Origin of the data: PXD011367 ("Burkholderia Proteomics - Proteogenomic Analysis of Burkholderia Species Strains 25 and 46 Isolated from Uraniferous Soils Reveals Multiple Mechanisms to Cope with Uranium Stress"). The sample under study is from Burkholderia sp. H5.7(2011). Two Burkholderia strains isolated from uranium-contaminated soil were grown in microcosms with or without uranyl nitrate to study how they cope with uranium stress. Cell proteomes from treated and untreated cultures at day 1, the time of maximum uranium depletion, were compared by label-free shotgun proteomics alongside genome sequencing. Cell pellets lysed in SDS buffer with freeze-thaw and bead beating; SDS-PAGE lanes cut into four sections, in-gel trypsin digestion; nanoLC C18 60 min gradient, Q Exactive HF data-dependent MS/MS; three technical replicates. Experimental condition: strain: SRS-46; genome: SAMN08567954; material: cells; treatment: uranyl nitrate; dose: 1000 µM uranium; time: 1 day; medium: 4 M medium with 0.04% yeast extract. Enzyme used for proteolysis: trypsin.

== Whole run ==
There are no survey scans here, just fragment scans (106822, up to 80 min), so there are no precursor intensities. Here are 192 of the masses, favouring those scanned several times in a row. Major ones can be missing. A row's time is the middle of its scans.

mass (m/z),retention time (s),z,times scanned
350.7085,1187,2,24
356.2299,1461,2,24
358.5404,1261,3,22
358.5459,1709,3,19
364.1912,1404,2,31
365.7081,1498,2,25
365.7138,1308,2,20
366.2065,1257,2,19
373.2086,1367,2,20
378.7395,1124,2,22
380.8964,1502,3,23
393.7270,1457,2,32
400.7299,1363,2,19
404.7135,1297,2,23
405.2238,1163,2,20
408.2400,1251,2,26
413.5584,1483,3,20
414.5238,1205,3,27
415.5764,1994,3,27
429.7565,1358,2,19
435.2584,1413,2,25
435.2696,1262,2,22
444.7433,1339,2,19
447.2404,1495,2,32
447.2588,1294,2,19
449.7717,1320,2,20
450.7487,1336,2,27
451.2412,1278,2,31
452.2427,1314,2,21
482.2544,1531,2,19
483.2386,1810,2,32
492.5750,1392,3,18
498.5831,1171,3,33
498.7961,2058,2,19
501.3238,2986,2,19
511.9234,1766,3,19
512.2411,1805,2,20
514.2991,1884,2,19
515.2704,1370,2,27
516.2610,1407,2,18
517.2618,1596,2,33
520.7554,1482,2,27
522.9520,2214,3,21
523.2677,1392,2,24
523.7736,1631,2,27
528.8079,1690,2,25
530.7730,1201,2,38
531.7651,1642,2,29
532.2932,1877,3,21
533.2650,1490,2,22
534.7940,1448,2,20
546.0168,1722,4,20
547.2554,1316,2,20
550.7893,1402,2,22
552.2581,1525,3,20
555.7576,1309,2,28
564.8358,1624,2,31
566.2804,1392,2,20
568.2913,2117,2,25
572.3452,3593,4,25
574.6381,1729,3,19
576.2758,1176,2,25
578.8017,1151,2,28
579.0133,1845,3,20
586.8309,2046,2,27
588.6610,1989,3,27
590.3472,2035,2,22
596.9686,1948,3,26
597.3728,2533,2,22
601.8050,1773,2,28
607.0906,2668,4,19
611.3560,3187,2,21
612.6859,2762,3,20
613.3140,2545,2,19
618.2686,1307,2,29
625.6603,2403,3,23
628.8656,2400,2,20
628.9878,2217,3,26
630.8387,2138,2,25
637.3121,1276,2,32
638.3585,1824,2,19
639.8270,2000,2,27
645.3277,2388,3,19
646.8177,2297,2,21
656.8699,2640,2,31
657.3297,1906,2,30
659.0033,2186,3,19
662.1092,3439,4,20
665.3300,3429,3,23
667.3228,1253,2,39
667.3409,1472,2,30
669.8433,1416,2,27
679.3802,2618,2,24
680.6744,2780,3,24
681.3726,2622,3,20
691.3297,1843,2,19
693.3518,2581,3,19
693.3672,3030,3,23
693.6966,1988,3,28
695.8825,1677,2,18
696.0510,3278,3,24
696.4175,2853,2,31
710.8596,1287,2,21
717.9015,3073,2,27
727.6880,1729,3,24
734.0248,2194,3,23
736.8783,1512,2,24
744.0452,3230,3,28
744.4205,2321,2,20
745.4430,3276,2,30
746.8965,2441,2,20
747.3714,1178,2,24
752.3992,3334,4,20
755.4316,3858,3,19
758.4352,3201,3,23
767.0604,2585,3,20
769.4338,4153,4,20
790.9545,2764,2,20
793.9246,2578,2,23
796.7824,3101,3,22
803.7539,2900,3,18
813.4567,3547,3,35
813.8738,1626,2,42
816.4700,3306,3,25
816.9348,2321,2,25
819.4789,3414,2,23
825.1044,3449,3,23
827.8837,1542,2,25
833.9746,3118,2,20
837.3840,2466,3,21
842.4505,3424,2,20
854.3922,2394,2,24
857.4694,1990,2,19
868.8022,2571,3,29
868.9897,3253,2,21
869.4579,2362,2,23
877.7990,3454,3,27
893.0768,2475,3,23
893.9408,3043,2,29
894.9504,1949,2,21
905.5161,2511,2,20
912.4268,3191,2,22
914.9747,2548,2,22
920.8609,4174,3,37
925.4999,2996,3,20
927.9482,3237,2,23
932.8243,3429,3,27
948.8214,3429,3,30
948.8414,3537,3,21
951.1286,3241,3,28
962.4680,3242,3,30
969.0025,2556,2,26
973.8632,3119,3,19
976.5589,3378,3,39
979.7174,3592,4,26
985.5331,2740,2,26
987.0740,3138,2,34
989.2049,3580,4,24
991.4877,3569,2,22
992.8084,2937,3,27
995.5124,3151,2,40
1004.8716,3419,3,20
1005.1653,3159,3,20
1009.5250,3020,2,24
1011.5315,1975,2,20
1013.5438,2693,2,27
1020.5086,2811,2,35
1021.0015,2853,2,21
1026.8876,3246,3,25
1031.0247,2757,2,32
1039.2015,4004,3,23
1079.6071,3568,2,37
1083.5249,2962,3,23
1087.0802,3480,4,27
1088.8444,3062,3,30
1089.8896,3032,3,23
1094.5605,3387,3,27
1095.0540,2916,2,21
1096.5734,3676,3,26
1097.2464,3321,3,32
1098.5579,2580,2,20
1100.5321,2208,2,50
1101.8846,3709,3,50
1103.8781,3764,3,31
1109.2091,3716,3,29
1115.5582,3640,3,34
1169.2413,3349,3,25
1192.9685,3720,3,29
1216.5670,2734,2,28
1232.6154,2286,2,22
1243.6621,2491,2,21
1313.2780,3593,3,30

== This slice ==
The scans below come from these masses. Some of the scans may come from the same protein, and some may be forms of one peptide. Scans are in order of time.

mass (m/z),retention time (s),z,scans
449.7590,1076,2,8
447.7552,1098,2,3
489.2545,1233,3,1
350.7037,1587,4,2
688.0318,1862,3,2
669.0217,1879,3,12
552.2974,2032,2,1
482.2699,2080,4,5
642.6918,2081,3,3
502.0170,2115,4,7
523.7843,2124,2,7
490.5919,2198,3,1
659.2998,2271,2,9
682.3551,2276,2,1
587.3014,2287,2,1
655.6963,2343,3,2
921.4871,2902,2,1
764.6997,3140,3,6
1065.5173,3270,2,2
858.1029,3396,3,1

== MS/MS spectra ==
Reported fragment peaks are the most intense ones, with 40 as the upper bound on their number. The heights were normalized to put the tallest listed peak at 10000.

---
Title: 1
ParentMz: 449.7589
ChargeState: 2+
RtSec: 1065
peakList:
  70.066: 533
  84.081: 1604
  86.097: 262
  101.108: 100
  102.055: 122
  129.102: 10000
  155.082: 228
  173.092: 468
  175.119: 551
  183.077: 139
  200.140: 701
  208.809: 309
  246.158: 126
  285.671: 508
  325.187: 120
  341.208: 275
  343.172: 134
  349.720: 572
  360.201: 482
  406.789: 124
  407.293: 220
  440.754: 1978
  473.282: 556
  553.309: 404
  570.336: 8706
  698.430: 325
Putative peptide: EAKPLNAR 0.99
From: a variant or close relative of Citrate synthase (gltA, A0A118UJ38, Burkholderia ubonensis)
Matched peaks:
70.066  imm(P)
84.081  imm(K-17)
86.097  imm(L/I)
101.108  imm(K)
102.055  a1
173.092  a2
175.119  y1
183.077  b2-18
200.140  int. AK
246.158  y2
285.671  y5^2
325.187  int. PLN
341.208  y6-17^2
343.172  y3-17
349.720  y6^2
360.201  y3
440.754  precursor-18^2
473.282  y4
553.309  y5-17
570.336  y5
698.430  y6

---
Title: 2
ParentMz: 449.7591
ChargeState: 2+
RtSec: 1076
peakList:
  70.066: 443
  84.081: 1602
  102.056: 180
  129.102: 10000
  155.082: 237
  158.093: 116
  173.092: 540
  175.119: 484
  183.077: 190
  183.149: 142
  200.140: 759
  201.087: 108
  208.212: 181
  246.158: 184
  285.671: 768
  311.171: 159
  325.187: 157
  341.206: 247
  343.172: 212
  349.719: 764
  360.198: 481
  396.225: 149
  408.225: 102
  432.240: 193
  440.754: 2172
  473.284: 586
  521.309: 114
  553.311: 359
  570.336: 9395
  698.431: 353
Same precursor as scan 1 and at about the same time. Recurring here: that scan's y1, y2, y3, y4, y5, y5^2, y6 and y6^2.
Putative peptide: EAKPLNAR 0.99
From: a variant or close relative of Citrate synthase (gltA, A0A118UJ38, Burkholderia ubonensis)
Matched peaks:
70.066  imm(P)
84.081  imm(K-17)
102.056  a1
158.093  y1-17
173.092  a2
175.119  y1
183.077  b2-18
200.140  int. AK
201.087  b2
246.158  y2
285.671  y5^2
311.171  b3-18
325.187  int. PLN
341.206  y6-17^2
343.172  y3-17
349.719  y6^2
360.198  y3
396.225  int. PLNA
408.225  b4-18
440.754  precursor-18^2
473.284  y4
521.309  b5-18
553.311  y5-17
570.336  y5
698.431  y6

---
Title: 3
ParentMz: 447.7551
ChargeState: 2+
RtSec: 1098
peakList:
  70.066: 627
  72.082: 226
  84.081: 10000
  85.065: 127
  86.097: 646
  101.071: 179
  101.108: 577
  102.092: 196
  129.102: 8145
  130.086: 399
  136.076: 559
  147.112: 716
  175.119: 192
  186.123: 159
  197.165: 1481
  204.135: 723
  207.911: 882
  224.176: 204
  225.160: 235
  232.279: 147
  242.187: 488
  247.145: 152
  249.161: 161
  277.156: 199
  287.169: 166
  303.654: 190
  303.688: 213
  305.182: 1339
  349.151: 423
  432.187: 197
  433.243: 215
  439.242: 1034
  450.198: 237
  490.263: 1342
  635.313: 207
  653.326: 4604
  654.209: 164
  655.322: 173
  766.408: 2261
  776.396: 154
Putative peptide: KLYGQTGK 0.99
From: Citrate synthase (gltA, A0A118UJ38, Burkholderia ubonensis)
Matched peaks:
84.081  imm(K-17)
86.097  imm(L/I)
101.071  imm(Q)
101.108  a1
129.102  y1-18
130.086  y1-17
136.076  imm(Y)
147.112  y1
186.123  y2-18
204.135  y2
224.176  b2-18
225.160  b2-17
242.187  b2
287.169  y3-18
305.182  y3
349.151  int. YGQ
433.243  y4
439.242  precursor-17^2
450.198  int. YGQT
490.263  y5
635.313  y6-18
653.326  y6
766.408  y7

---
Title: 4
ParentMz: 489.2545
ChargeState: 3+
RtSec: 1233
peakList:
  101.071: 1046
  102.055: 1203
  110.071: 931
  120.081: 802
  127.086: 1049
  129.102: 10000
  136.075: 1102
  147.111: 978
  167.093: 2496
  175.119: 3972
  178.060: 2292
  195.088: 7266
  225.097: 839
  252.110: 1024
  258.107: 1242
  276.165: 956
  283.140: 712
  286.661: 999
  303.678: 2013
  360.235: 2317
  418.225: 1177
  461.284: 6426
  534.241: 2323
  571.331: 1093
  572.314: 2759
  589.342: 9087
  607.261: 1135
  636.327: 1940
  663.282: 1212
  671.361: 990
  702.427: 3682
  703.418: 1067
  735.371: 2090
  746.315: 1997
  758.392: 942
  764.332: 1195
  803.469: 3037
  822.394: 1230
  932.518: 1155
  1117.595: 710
Putative peptide: GHGPGQETLQTGKR 0.99
From: Gamma-butyrobetaine hydroxylase-like N-terminal domain-containing protein (DM43_5552, A0AA88Z581, Burkholderia cepacia)
Matched peaks:
101.071  imm(Q)
102.055  imm(E)
110.071  imm(H)
167.093  a2
175.119  y1
195.088  b2
252.110  b3
258.107  int. QE
283.140  int. PGQ
286.661  y5-17^2
360.235  y3
461.284  y4
534.241  b6
571.331  y5-18
572.314  y5-17
589.342  y5
663.282  b7
702.427  y6
746.315  b8-18
764.332  b8
803.469  y7
932.518  y8
1117.595  y10

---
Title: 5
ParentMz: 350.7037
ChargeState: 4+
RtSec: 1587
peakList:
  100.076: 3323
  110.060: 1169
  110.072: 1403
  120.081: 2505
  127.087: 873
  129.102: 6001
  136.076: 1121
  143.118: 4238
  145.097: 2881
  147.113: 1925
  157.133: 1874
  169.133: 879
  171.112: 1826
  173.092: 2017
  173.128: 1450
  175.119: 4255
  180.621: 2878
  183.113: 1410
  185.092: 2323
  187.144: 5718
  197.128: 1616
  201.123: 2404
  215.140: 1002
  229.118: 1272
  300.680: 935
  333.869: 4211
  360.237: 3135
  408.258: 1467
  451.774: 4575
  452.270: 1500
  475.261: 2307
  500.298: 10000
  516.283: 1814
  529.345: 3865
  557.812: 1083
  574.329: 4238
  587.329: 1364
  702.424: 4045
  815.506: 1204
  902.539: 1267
Putative peptide: no reliable match

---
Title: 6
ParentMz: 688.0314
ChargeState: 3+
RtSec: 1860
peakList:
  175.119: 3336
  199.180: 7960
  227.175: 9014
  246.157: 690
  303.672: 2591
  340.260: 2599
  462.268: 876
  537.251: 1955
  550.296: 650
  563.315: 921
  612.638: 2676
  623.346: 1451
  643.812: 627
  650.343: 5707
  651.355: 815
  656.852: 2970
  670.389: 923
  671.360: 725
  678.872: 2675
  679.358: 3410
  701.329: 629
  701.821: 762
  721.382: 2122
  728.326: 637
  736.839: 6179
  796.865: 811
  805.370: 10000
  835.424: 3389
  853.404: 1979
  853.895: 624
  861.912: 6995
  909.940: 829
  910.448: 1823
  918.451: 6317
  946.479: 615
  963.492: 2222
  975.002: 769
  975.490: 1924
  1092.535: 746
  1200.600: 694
Putative peptide: ILILHADH(cam)EQNASTSTVR 0.65; else ILILHADHE(cam)QNASTSTVR 0.05
Positional isomers that this scan does not fully resolve.
From: Citrate synthase (gltA, A0A118UJ38, Burkholderia ubonensis), if the peptide is right
Matched peaks (first sequence):
175.119  y1
199.180  a2
227.175  b2
340.260  b3
462.268  y4
550.296  b9^2
563.315  y5
612.638  y16^3
643.812  y11^2
650.343  y6
671.360  b11^2
701.329  y12^2
721.382  y7
728.326  y13-17^2
736.839  y13^2
796.865  y14-17^2
805.370  y14^2
835.424  y8
853.404  y15-17^2
861.912  y15^2
909.940  y16-17^2
918.451  y16^2
963.492  y9
975.002  y17^2
1092.535  y10

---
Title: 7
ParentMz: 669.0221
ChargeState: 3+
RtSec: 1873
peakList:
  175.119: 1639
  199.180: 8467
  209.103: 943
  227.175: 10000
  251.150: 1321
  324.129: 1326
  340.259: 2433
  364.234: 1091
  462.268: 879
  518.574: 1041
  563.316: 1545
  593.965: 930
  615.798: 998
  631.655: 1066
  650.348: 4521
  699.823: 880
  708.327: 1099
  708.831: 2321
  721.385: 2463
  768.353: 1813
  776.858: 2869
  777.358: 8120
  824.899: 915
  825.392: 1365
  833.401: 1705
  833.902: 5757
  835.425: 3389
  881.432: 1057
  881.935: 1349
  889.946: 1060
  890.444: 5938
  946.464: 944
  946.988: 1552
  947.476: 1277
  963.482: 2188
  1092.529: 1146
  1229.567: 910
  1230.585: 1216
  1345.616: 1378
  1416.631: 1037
Putative peptide: ILILHADHEQNASTSTVR 0.99
From: Citrate synthase (gltA, A0A118UJ38, Burkholderia ubonensis)
Matched peaks:
175.119  y1
199.180  a2
209.103  int. HA
227.175  b2
251.150  int. LH
324.129  int. HAD
340.259  b3
364.234  int. ILH
462.268  y4
563.316  y5
650.348  y6
699.823  y13-17^2
708.327  y13^2
721.385  y7
768.353  y14-17^2
776.858  y14^2
824.899  y15-17^2
833.401  y15^2
835.425  y8
881.432  y16-17^2
881.935  y16-17^2 M+1
889.946  y16^2
946.464  y9-17
963.482  y9
1092.529  y10

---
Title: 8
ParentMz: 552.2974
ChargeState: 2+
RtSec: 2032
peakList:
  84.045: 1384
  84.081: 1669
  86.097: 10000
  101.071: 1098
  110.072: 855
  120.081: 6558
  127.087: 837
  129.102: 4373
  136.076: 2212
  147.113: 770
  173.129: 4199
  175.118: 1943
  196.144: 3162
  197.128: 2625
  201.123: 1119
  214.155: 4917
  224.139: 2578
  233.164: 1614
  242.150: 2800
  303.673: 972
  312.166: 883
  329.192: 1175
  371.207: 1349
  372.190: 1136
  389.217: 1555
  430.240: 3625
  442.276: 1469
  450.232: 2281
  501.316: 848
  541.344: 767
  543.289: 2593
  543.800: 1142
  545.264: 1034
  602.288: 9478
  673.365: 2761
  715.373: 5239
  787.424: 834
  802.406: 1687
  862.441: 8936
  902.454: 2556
Putative peptide: unidentified

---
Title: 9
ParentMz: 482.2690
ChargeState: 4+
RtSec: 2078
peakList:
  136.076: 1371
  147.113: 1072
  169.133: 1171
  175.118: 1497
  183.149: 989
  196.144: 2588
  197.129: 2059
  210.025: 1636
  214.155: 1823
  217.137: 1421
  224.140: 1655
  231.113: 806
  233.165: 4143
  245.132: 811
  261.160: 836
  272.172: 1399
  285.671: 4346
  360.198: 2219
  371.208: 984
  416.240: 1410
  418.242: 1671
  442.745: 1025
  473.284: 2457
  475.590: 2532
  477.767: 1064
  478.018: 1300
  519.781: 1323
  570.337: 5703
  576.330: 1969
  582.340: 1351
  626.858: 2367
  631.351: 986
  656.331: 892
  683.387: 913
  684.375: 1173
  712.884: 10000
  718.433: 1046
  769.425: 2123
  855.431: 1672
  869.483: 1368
Relative to scan 2, the neutral mass is about 1027.54 Da heavier. Recurring here: that scan's y1, y3, y4, y5 and y5^2.
Putative peptide: QLFIGDTPREAKPLNAR 0.99
From: a variant or close relative of Citrate synthase (gltA, A0A118UJ38, Burkholderia ubonensis)
Matched peaks:
175.118  y1
214.155  a2
224.140  b2-18
233.165  int. LF-28
261.160  int. LF
285.671  y5^2
360.198  y3
371.208  b3-18
418.242  y11^3
473.284  y4
475.590  y13^3
477.767  precursor-18^4
478.018  precursor-17^4
570.337  y5
576.330  y10^2
626.858  y11^2
684.375  y12^2
712.884  y13^2
769.425  y14^2
855.431  b8-17

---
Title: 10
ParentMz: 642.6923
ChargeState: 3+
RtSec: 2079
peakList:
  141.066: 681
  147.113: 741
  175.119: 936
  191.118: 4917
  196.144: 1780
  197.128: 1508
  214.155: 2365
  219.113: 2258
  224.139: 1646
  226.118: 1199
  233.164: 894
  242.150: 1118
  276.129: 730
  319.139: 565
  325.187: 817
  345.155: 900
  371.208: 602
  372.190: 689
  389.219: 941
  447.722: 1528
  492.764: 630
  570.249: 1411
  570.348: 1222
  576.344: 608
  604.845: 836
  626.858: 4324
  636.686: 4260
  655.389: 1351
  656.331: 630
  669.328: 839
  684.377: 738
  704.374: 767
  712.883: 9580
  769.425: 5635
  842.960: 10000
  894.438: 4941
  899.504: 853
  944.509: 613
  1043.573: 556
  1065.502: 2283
Same neutral mass as scan 9, in a different charge state and at about the same time. The peaks in common include scan 9's y1, y11^2, y12^2, y13^2 and y14^2.
Putative peptide: QLFIGDTPREAKPLNAR 0.99
From: a variant or close relative of Citrate synthase (gltA, A0A118UJ38, Burkholderia ubonensis)
Matched peaks:
175.119  y1
214.155  a2
224.139  b2-18
242.150  b2
325.187  int. PLN
371.208  b3-18
372.190  b3-17
389.219  b3
626.858  y11^2
636.686  precursor-18^3
684.377  y12^2
704.374  y13-17^2
712.883  y13^2
769.425  y14^2
842.960  y15^2
899.504  y16^2

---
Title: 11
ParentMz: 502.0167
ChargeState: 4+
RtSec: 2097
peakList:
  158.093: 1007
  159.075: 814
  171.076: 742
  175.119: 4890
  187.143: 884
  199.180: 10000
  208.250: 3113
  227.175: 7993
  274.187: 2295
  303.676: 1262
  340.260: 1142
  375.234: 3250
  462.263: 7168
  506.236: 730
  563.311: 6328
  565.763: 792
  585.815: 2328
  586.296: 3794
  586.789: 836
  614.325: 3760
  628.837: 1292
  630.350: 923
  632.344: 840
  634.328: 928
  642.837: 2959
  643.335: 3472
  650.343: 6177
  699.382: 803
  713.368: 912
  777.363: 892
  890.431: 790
Same neutral mass as scan 7, at another charge, but 4 min later. Recurring here: that scan's b2, b3, y1, y4, y5 and y6.
Putative peptide: ILILHADHEQNASTSTVR 0.99
From: Citrate synthase (gltA, A0A118UJ38, Burkholderia ubonensis)
Matched peaks:
158.093  y1-17
159.075  int. AS
175.119  y1
199.180  a2
227.175  b2
274.187  y2
340.260  b3
375.234  y3
462.263  y4
563.311  y5
585.815  b10^2
634.328  b11-17^2
642.837  b11^2
643.335  b11^2 M+1
650.343  y6

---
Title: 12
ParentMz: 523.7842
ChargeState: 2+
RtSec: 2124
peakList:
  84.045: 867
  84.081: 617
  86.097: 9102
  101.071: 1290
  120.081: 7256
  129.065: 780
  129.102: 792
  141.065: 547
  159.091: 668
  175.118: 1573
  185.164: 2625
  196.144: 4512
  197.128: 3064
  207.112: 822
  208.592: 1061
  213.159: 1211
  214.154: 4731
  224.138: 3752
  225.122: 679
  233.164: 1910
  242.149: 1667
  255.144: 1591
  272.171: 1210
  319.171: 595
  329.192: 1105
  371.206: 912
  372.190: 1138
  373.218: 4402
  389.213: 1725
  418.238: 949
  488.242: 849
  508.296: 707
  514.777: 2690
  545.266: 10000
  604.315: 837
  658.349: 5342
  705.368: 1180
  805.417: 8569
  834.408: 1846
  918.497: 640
Against scan 10, the neutral mass is about 879.50 Da lighter. Shared peaks include scan 10's b2, b3 and y1.
Putative peptide: QLFIGDTPR 0.99
From: Citrate synthase (gltA, A0A118UJ38, Burkholderia ubonensis)
Matched peaks:
84.045  imm(Q-17)
86.097  imm(L/I)
101.071  a1
120.081  imm(F)
175.118  y1
214.154  a2
224.138  b2-18
225.122  b2-17
242.149  b2
255.144  y2-17
272.171  y2
371.206  b3-18
372.190  b3-17
373.218  y3
389.213  b3
488.242  y4
514.777  precursor-18^2
545.266  y5
658.349  y6
805.417  y7
918.497  y8

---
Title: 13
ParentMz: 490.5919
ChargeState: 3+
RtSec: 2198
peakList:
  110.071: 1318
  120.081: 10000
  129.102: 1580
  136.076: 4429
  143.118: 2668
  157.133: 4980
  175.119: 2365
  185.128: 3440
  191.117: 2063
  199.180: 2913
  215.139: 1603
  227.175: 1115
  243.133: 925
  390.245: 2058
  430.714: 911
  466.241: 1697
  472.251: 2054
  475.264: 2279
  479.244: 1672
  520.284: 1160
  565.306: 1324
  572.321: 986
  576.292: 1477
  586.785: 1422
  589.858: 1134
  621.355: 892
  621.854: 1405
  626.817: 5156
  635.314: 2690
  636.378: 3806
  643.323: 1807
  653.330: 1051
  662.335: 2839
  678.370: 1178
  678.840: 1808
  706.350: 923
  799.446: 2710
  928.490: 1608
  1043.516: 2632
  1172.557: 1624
Putative peptide: IALEDEYFVSRK 0.99
From: Citrate synthase (gltA, A0A118UJ38, Burkholderia ubonensis)
Matched peaks:
120.081  imm(F)
129.102  y1-18
136.076  imm(Y)
157.133  a2
185.128  b2
215.139  int. LE-28
243.133  int. LE
390.245  y3
586.785  y9^2
636.378  y5
643.323  y10^2
653.330  b11-18^2
662.335  b11^2
678.840  y11^2
799.446  y6
928.490  y7
1043.516  y8
1172.557  y9

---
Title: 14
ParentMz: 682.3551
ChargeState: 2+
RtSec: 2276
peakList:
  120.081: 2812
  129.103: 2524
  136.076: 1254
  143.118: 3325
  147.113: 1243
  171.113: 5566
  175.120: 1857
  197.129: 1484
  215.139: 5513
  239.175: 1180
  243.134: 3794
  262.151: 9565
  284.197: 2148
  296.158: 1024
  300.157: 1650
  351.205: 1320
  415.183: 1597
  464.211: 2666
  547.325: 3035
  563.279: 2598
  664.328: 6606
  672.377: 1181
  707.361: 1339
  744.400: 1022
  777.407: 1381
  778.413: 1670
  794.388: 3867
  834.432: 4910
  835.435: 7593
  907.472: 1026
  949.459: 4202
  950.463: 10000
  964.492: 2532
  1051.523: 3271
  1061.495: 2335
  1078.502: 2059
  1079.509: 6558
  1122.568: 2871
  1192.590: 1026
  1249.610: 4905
Putative peptide: unknown

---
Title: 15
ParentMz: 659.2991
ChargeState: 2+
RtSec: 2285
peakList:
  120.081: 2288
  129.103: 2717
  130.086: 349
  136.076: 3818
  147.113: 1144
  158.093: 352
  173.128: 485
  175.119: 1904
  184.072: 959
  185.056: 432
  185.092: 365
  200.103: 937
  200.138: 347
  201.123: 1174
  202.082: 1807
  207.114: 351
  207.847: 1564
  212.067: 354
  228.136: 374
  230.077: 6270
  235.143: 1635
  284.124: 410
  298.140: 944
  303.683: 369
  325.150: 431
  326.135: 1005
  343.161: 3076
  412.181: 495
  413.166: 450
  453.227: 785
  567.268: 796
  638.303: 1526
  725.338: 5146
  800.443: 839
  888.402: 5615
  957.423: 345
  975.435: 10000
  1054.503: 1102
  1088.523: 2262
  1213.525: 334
Putative peptide: NDLSYSANFMR 0.99
From: Citrate synthase (gltA, A0A118UJ38, Burkholderia ubonensis)
Matched peaks:
120.081  imm(F)
136.076  imm(Y)
158.093  y1-17
173.128  int. LS-28
175.119  y1
201.123  int. LS
202.082  a2
212.067  b2-18
230.077  b2
325.150  b3-18
326.135  b3-17
343.161  b3
412.181  b4-18
413.166  b4-17
453.227  y3
567.268  y4
638.303  y5
725.338  y6
888.402  y7
957.423  y8-18
975.435  y8
1088.523  y9

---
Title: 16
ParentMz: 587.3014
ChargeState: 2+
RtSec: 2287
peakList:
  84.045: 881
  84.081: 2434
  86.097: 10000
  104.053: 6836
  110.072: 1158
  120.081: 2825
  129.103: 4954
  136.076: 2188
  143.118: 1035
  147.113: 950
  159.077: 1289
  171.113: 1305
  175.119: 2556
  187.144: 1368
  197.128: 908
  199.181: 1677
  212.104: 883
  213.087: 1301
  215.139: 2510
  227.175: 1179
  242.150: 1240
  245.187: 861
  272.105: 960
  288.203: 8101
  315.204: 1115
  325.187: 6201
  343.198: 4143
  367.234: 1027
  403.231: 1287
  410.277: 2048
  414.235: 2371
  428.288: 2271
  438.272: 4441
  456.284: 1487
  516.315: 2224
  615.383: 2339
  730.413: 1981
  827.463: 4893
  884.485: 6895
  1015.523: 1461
Putative peptide: GTMGPDVIDIR 0.99
From: Citrate synthase (gltA, A0A118UJ38, Burkholderia ubonensis)
Matched peaks:
86.097  imm(L/I)
104.053  imm(M)
159.077  b2
175.119  y1
213.087  int. PD
272.105  b3-18
288.203  y2
403.231  y3
414.235  y7^2
516.315  y4
615.383  y5
730.413  y6
827.463  y7
884.485  y8
1015.523  y9

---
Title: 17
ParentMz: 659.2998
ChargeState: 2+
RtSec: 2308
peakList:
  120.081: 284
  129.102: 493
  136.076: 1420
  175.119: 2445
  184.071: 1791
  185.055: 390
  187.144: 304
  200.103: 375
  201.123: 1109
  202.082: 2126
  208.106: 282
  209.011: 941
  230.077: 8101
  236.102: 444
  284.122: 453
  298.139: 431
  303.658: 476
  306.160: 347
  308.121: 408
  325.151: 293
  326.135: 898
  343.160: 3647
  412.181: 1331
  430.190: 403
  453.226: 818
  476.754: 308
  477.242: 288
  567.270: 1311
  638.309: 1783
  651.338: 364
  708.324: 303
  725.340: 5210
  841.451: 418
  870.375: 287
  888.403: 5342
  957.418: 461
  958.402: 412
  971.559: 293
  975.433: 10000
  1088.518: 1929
Same precursor as scan 15 and at about the same time. The peaks in common include scan 15's y1, y3, y4, y5, y6, y7, y8 and y9.
Putative peptide: NDLSYSANFMR 0.99
From: Citrate synthase (gltA, A0A118UJ38, Burkholderia ubonensis)
Matched peaks:
120.081  imm(F)
136.076  imm(Y)
175.119  y1
201.123  int. LS
202.082  a2
230.077  b2
306.160  y2
325.151  b3-18
326.135  b3-17
343.160  b3
412.181  b4-18
430.190  b4
453.226  y3
567.270  y4
638.309  y5
725.340  y6
888.403  y7
957.418  y8-18
958.402  y8-17
975.433  y8
1088.518  y9

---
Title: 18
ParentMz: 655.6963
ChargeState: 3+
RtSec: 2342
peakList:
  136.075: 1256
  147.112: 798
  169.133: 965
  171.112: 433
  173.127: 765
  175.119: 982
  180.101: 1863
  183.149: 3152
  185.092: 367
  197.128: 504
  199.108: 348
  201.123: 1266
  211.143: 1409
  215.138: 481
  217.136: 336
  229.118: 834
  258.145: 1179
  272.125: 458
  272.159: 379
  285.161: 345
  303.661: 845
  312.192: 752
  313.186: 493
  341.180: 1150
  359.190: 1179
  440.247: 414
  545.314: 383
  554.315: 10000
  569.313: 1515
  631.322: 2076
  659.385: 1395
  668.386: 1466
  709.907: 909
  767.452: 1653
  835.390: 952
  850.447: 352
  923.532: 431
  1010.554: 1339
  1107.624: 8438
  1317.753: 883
Putative peptide: SGLTSTTPIPSGVVVHAVSR 0.99
From: Gamma-butyrobetaine hydroxylase-like N-terminal domain-containing protein (DM43_5552, A0AA88Z581, Burkholderia cepacia)
Matched peaks:
171.112  int. GL
175.119  y1
183.149  int. PI-28
185.092  int. PS
197.128  int. LT-18
199.108  int. TP
211.143  int. PI
215.138  int. LT
258.145  b3
272.159  int. GLT
285.161  y5^2
312.192  int. TPI
341.180  b4-18
359.190  b4
440.247  int. PSGVV
545.314  y11-18^2
554.315  y11^2
569.313  y5
659.385  y13^2
668.386  y6
709.907  y14^2
767.452  y7
923.532  y9
1107.624  y11
1317.753  y13

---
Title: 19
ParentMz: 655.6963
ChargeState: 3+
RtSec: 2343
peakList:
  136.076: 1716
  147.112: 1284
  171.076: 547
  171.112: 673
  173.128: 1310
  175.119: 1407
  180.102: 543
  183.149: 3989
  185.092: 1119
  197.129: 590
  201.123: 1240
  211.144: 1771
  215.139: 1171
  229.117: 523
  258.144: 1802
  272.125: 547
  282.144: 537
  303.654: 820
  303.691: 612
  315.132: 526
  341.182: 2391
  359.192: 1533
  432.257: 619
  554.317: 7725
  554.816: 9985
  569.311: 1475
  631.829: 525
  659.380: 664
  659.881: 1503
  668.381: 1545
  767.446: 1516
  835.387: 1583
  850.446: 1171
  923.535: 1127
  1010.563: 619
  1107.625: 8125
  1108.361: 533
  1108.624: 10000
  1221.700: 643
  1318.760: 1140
The same precursor as scan 18 and at about the same time. Recurring here: that scan's y1, y5, y6, y7, y9, y11, y11^2 and y13^2.
Putative peptide: SGLTSTTPIPSGVVVHAVSR 0.99
From: Gamma-butyrobetaine hydroxylase-like N-terminal domain-containing protein (DM43_5552, A0AA88Z581, Burkholderia cepacia)
Matched peaks:
175.119  y1
258.144  b3
341.182  b4-18
359.192  b4
432.257  y4
554.317  y11^2
554.816  y11^2 M+1
569.311  y5
659.380  y13^2
668.381  y6
767.446  y7
923.535  y9
1010.563  y10
1107.625  y11
1108.624  y11 M+1

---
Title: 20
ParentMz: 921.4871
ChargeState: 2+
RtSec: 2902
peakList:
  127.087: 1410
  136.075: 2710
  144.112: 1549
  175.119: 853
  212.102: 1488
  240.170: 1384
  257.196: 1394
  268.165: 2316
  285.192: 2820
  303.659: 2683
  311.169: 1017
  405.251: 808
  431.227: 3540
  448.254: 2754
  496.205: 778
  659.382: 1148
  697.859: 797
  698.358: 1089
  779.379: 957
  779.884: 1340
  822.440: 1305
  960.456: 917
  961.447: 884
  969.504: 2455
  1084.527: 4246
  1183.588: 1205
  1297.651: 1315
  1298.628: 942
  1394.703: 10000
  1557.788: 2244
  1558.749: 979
Putative peptide: K(carb)LYPNVDFYSGIVQR 0.70; else (carb)-KLYPNVDFYSGIVQR 0.15
Positional isomers that this scan does not fully resolve.
From: Citrate synthase (gltA, A0A118UJ38, Burkholderia ubonensis)
Matched peaks (first sequence):
136.075  imm(Y)
144.112  a1
175.119  y1
212.102  int. PN
257.196  a2
268.165  b2-17
285.192  b2
311.169  int. PNV
431.227  b3-17
448.254  b3
659.382  y6
697.859  y12^2
698.358  y12^2 M+1
779.379  y13^2
779.884  y13^2 M+1
822.440  y7
969.504  y8
1084.527  y9
1183.588  b9
1297.651  y11
1394.703  y12
1557.788  y13

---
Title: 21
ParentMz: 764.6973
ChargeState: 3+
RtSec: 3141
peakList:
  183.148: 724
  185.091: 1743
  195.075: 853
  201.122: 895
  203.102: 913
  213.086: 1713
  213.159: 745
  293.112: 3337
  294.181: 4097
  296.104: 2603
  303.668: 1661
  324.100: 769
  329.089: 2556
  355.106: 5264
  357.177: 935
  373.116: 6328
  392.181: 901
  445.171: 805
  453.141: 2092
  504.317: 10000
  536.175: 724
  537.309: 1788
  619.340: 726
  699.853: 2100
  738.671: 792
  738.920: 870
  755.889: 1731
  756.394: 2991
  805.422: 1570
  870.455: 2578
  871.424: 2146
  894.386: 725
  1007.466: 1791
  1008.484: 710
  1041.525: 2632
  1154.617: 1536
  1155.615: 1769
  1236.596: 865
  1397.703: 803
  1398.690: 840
Putative peptide: ETC(cam)YEVLNELGLHDDPLFK 0.99
From: Citrate synthase (gltA, A0A118UJ38, Burkholderia ubonensis)
Matched peaks:
203.102  a2
213.086  b2-18
213.159  int. VL
293.112  int. YE
294.181  y2
296.104  int. C(cam)Y-28
324.100  int. C(cam)Y
357.177  int. LNE
373.116  b3-18
392.181  int. YEV
453.141  int. C(cam)YE
504.317  y4
536.175  b4-18
619.340  y5
755.889  y13^2
756.394  y13^2 M+1
805.422  y14^2
871.424  y7
1041.525  y9
1154.617  y10
1155.615  y10 M+1
1397.703  y12

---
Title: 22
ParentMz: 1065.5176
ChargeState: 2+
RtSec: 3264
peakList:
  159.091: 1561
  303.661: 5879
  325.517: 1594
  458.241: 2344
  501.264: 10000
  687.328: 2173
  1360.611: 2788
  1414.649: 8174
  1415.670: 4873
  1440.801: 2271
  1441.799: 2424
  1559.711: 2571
Putative peptide: TIGWIAQWNEMIADPEQK 0.90
From: Citrate synthase (gltA, A0A118UJ38, Burkholderia ubonensis)
Matched peaks:
159.091  imm(W)
458.241  b4
501.264  y4
687.328  y6
1360.611  y11
1559.711  y13

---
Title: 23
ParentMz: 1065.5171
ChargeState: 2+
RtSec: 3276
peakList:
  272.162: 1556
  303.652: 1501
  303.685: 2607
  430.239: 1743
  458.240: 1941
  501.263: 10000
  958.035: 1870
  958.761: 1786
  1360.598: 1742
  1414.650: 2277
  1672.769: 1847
Same precursor as scan 22 and at about the same time. The peaks in common include scan 22's b4, y4 and y11.
Putative peptide: TIGWIAQWNEMIADPEQK 0.60
From: Citrate synthase (gltA, A0A118UJ38, Burkholderia ubonensis), if the peptide is right
Matched peaks:
272.162  b3
430.239  a4
458.240  b4
501.263  y4
1360.598  y11
1672.769  y14

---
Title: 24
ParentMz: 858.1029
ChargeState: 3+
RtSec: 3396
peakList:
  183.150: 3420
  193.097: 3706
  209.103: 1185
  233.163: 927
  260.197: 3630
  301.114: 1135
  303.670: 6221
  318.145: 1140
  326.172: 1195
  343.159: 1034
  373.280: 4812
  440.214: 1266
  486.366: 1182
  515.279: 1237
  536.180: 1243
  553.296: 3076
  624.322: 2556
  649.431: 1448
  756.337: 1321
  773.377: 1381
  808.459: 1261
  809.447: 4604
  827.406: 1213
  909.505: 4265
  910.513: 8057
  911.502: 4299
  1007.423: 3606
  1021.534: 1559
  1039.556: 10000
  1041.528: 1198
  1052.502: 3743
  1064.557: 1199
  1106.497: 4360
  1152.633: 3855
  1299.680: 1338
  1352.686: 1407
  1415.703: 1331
Putative peptide: GYPIDNLAQNADFLETC(cam)YLLLK via the M+1 peak 0.95
From: Citrate synthase (gltA, A0A118UJ38, Burkholderia ubonensis)
Matched peaks:
193.097  a2
260.197  y2
301.114  int. NAD
318.145  b3
326.172  int. PID
343.159  int. IDN
373.280  y3
440.214  int. PIDN
486.366  y4
553.296  int. PIDNL
649.431  y5
773.377  b7
809.447  y6
827.406  b8-17
910.513  y7
1021.534  y8-18
1039.556  y8
1152.633  y9
1299.680  y10

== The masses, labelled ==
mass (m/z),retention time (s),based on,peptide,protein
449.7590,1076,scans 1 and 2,EAKPLNAR,a variant or close relative of gltA
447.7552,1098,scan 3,KLYGQTGK,gltA
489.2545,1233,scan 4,GHGPGQETLQTGKR,Gamma-butyrobetaine hydroxylase-like N-terminal domain-containing protein (A0AA88Z581)
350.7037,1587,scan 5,unknown,-
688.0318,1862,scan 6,ILILHADH(cam)EQNASTSTVR (uncertain),"gltA, if the peptide is right"
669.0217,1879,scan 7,ILILHADHEQNASTSTVR,gltA
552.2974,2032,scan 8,unknown,-
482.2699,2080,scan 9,QLFIGDTPREAKPLNAR,a variant or close relative of gltA
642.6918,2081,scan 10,QLFIGDTPREAKPLNAR,a variant or close relative of gltA
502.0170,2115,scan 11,ILILHADHEQNASTSTVR,gltA
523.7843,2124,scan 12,QLFIGDTPR,gltA
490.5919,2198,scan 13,IALEDEYFVSRK,gltA
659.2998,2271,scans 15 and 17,NDLSYSANFMR,gltA
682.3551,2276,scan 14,unknown,-
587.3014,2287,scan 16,GTMGPDVIDIR,gltA
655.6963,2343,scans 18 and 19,SGLTSTTPIPSGVVVHAVSR,Gamma-butyrobetaine hydroxylase-like N-terminal domain-containing protein (A0AA88Z581)
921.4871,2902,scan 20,K(carb)LYPNVDFYSGIVQR (site uncertain),gltA
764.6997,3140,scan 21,ETC(cam)YEVLNELGLHDDPLFK,gltA
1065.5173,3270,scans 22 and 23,TIGWIAQWNEMIADPEQK,gltA
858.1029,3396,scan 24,GYPIDNLAQNADFLETC(cam)YLLLK via the M+1 peak,gltA

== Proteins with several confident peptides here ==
- Scans 1, 2, 3, 7, 9, 10, 11, 12, 13, 15, 16, 17, 20, 21, 22 and 24: 12 peptides of Citrate synthase (gltA, A0A118UJ38, Burkholderia ubonensis) or of its close relatives. Scans 6 and 23 may belong here too.
- Scans 4, 18 and 19: 2 peptides of Gamma-butyrobetaine hydroxylase-like N-terminal domain-containing protein (DM43_5552, A0AA88Z581, Burkholderia cepacia). These scans cover residues 2-21 and 51-64 of its 137 residues.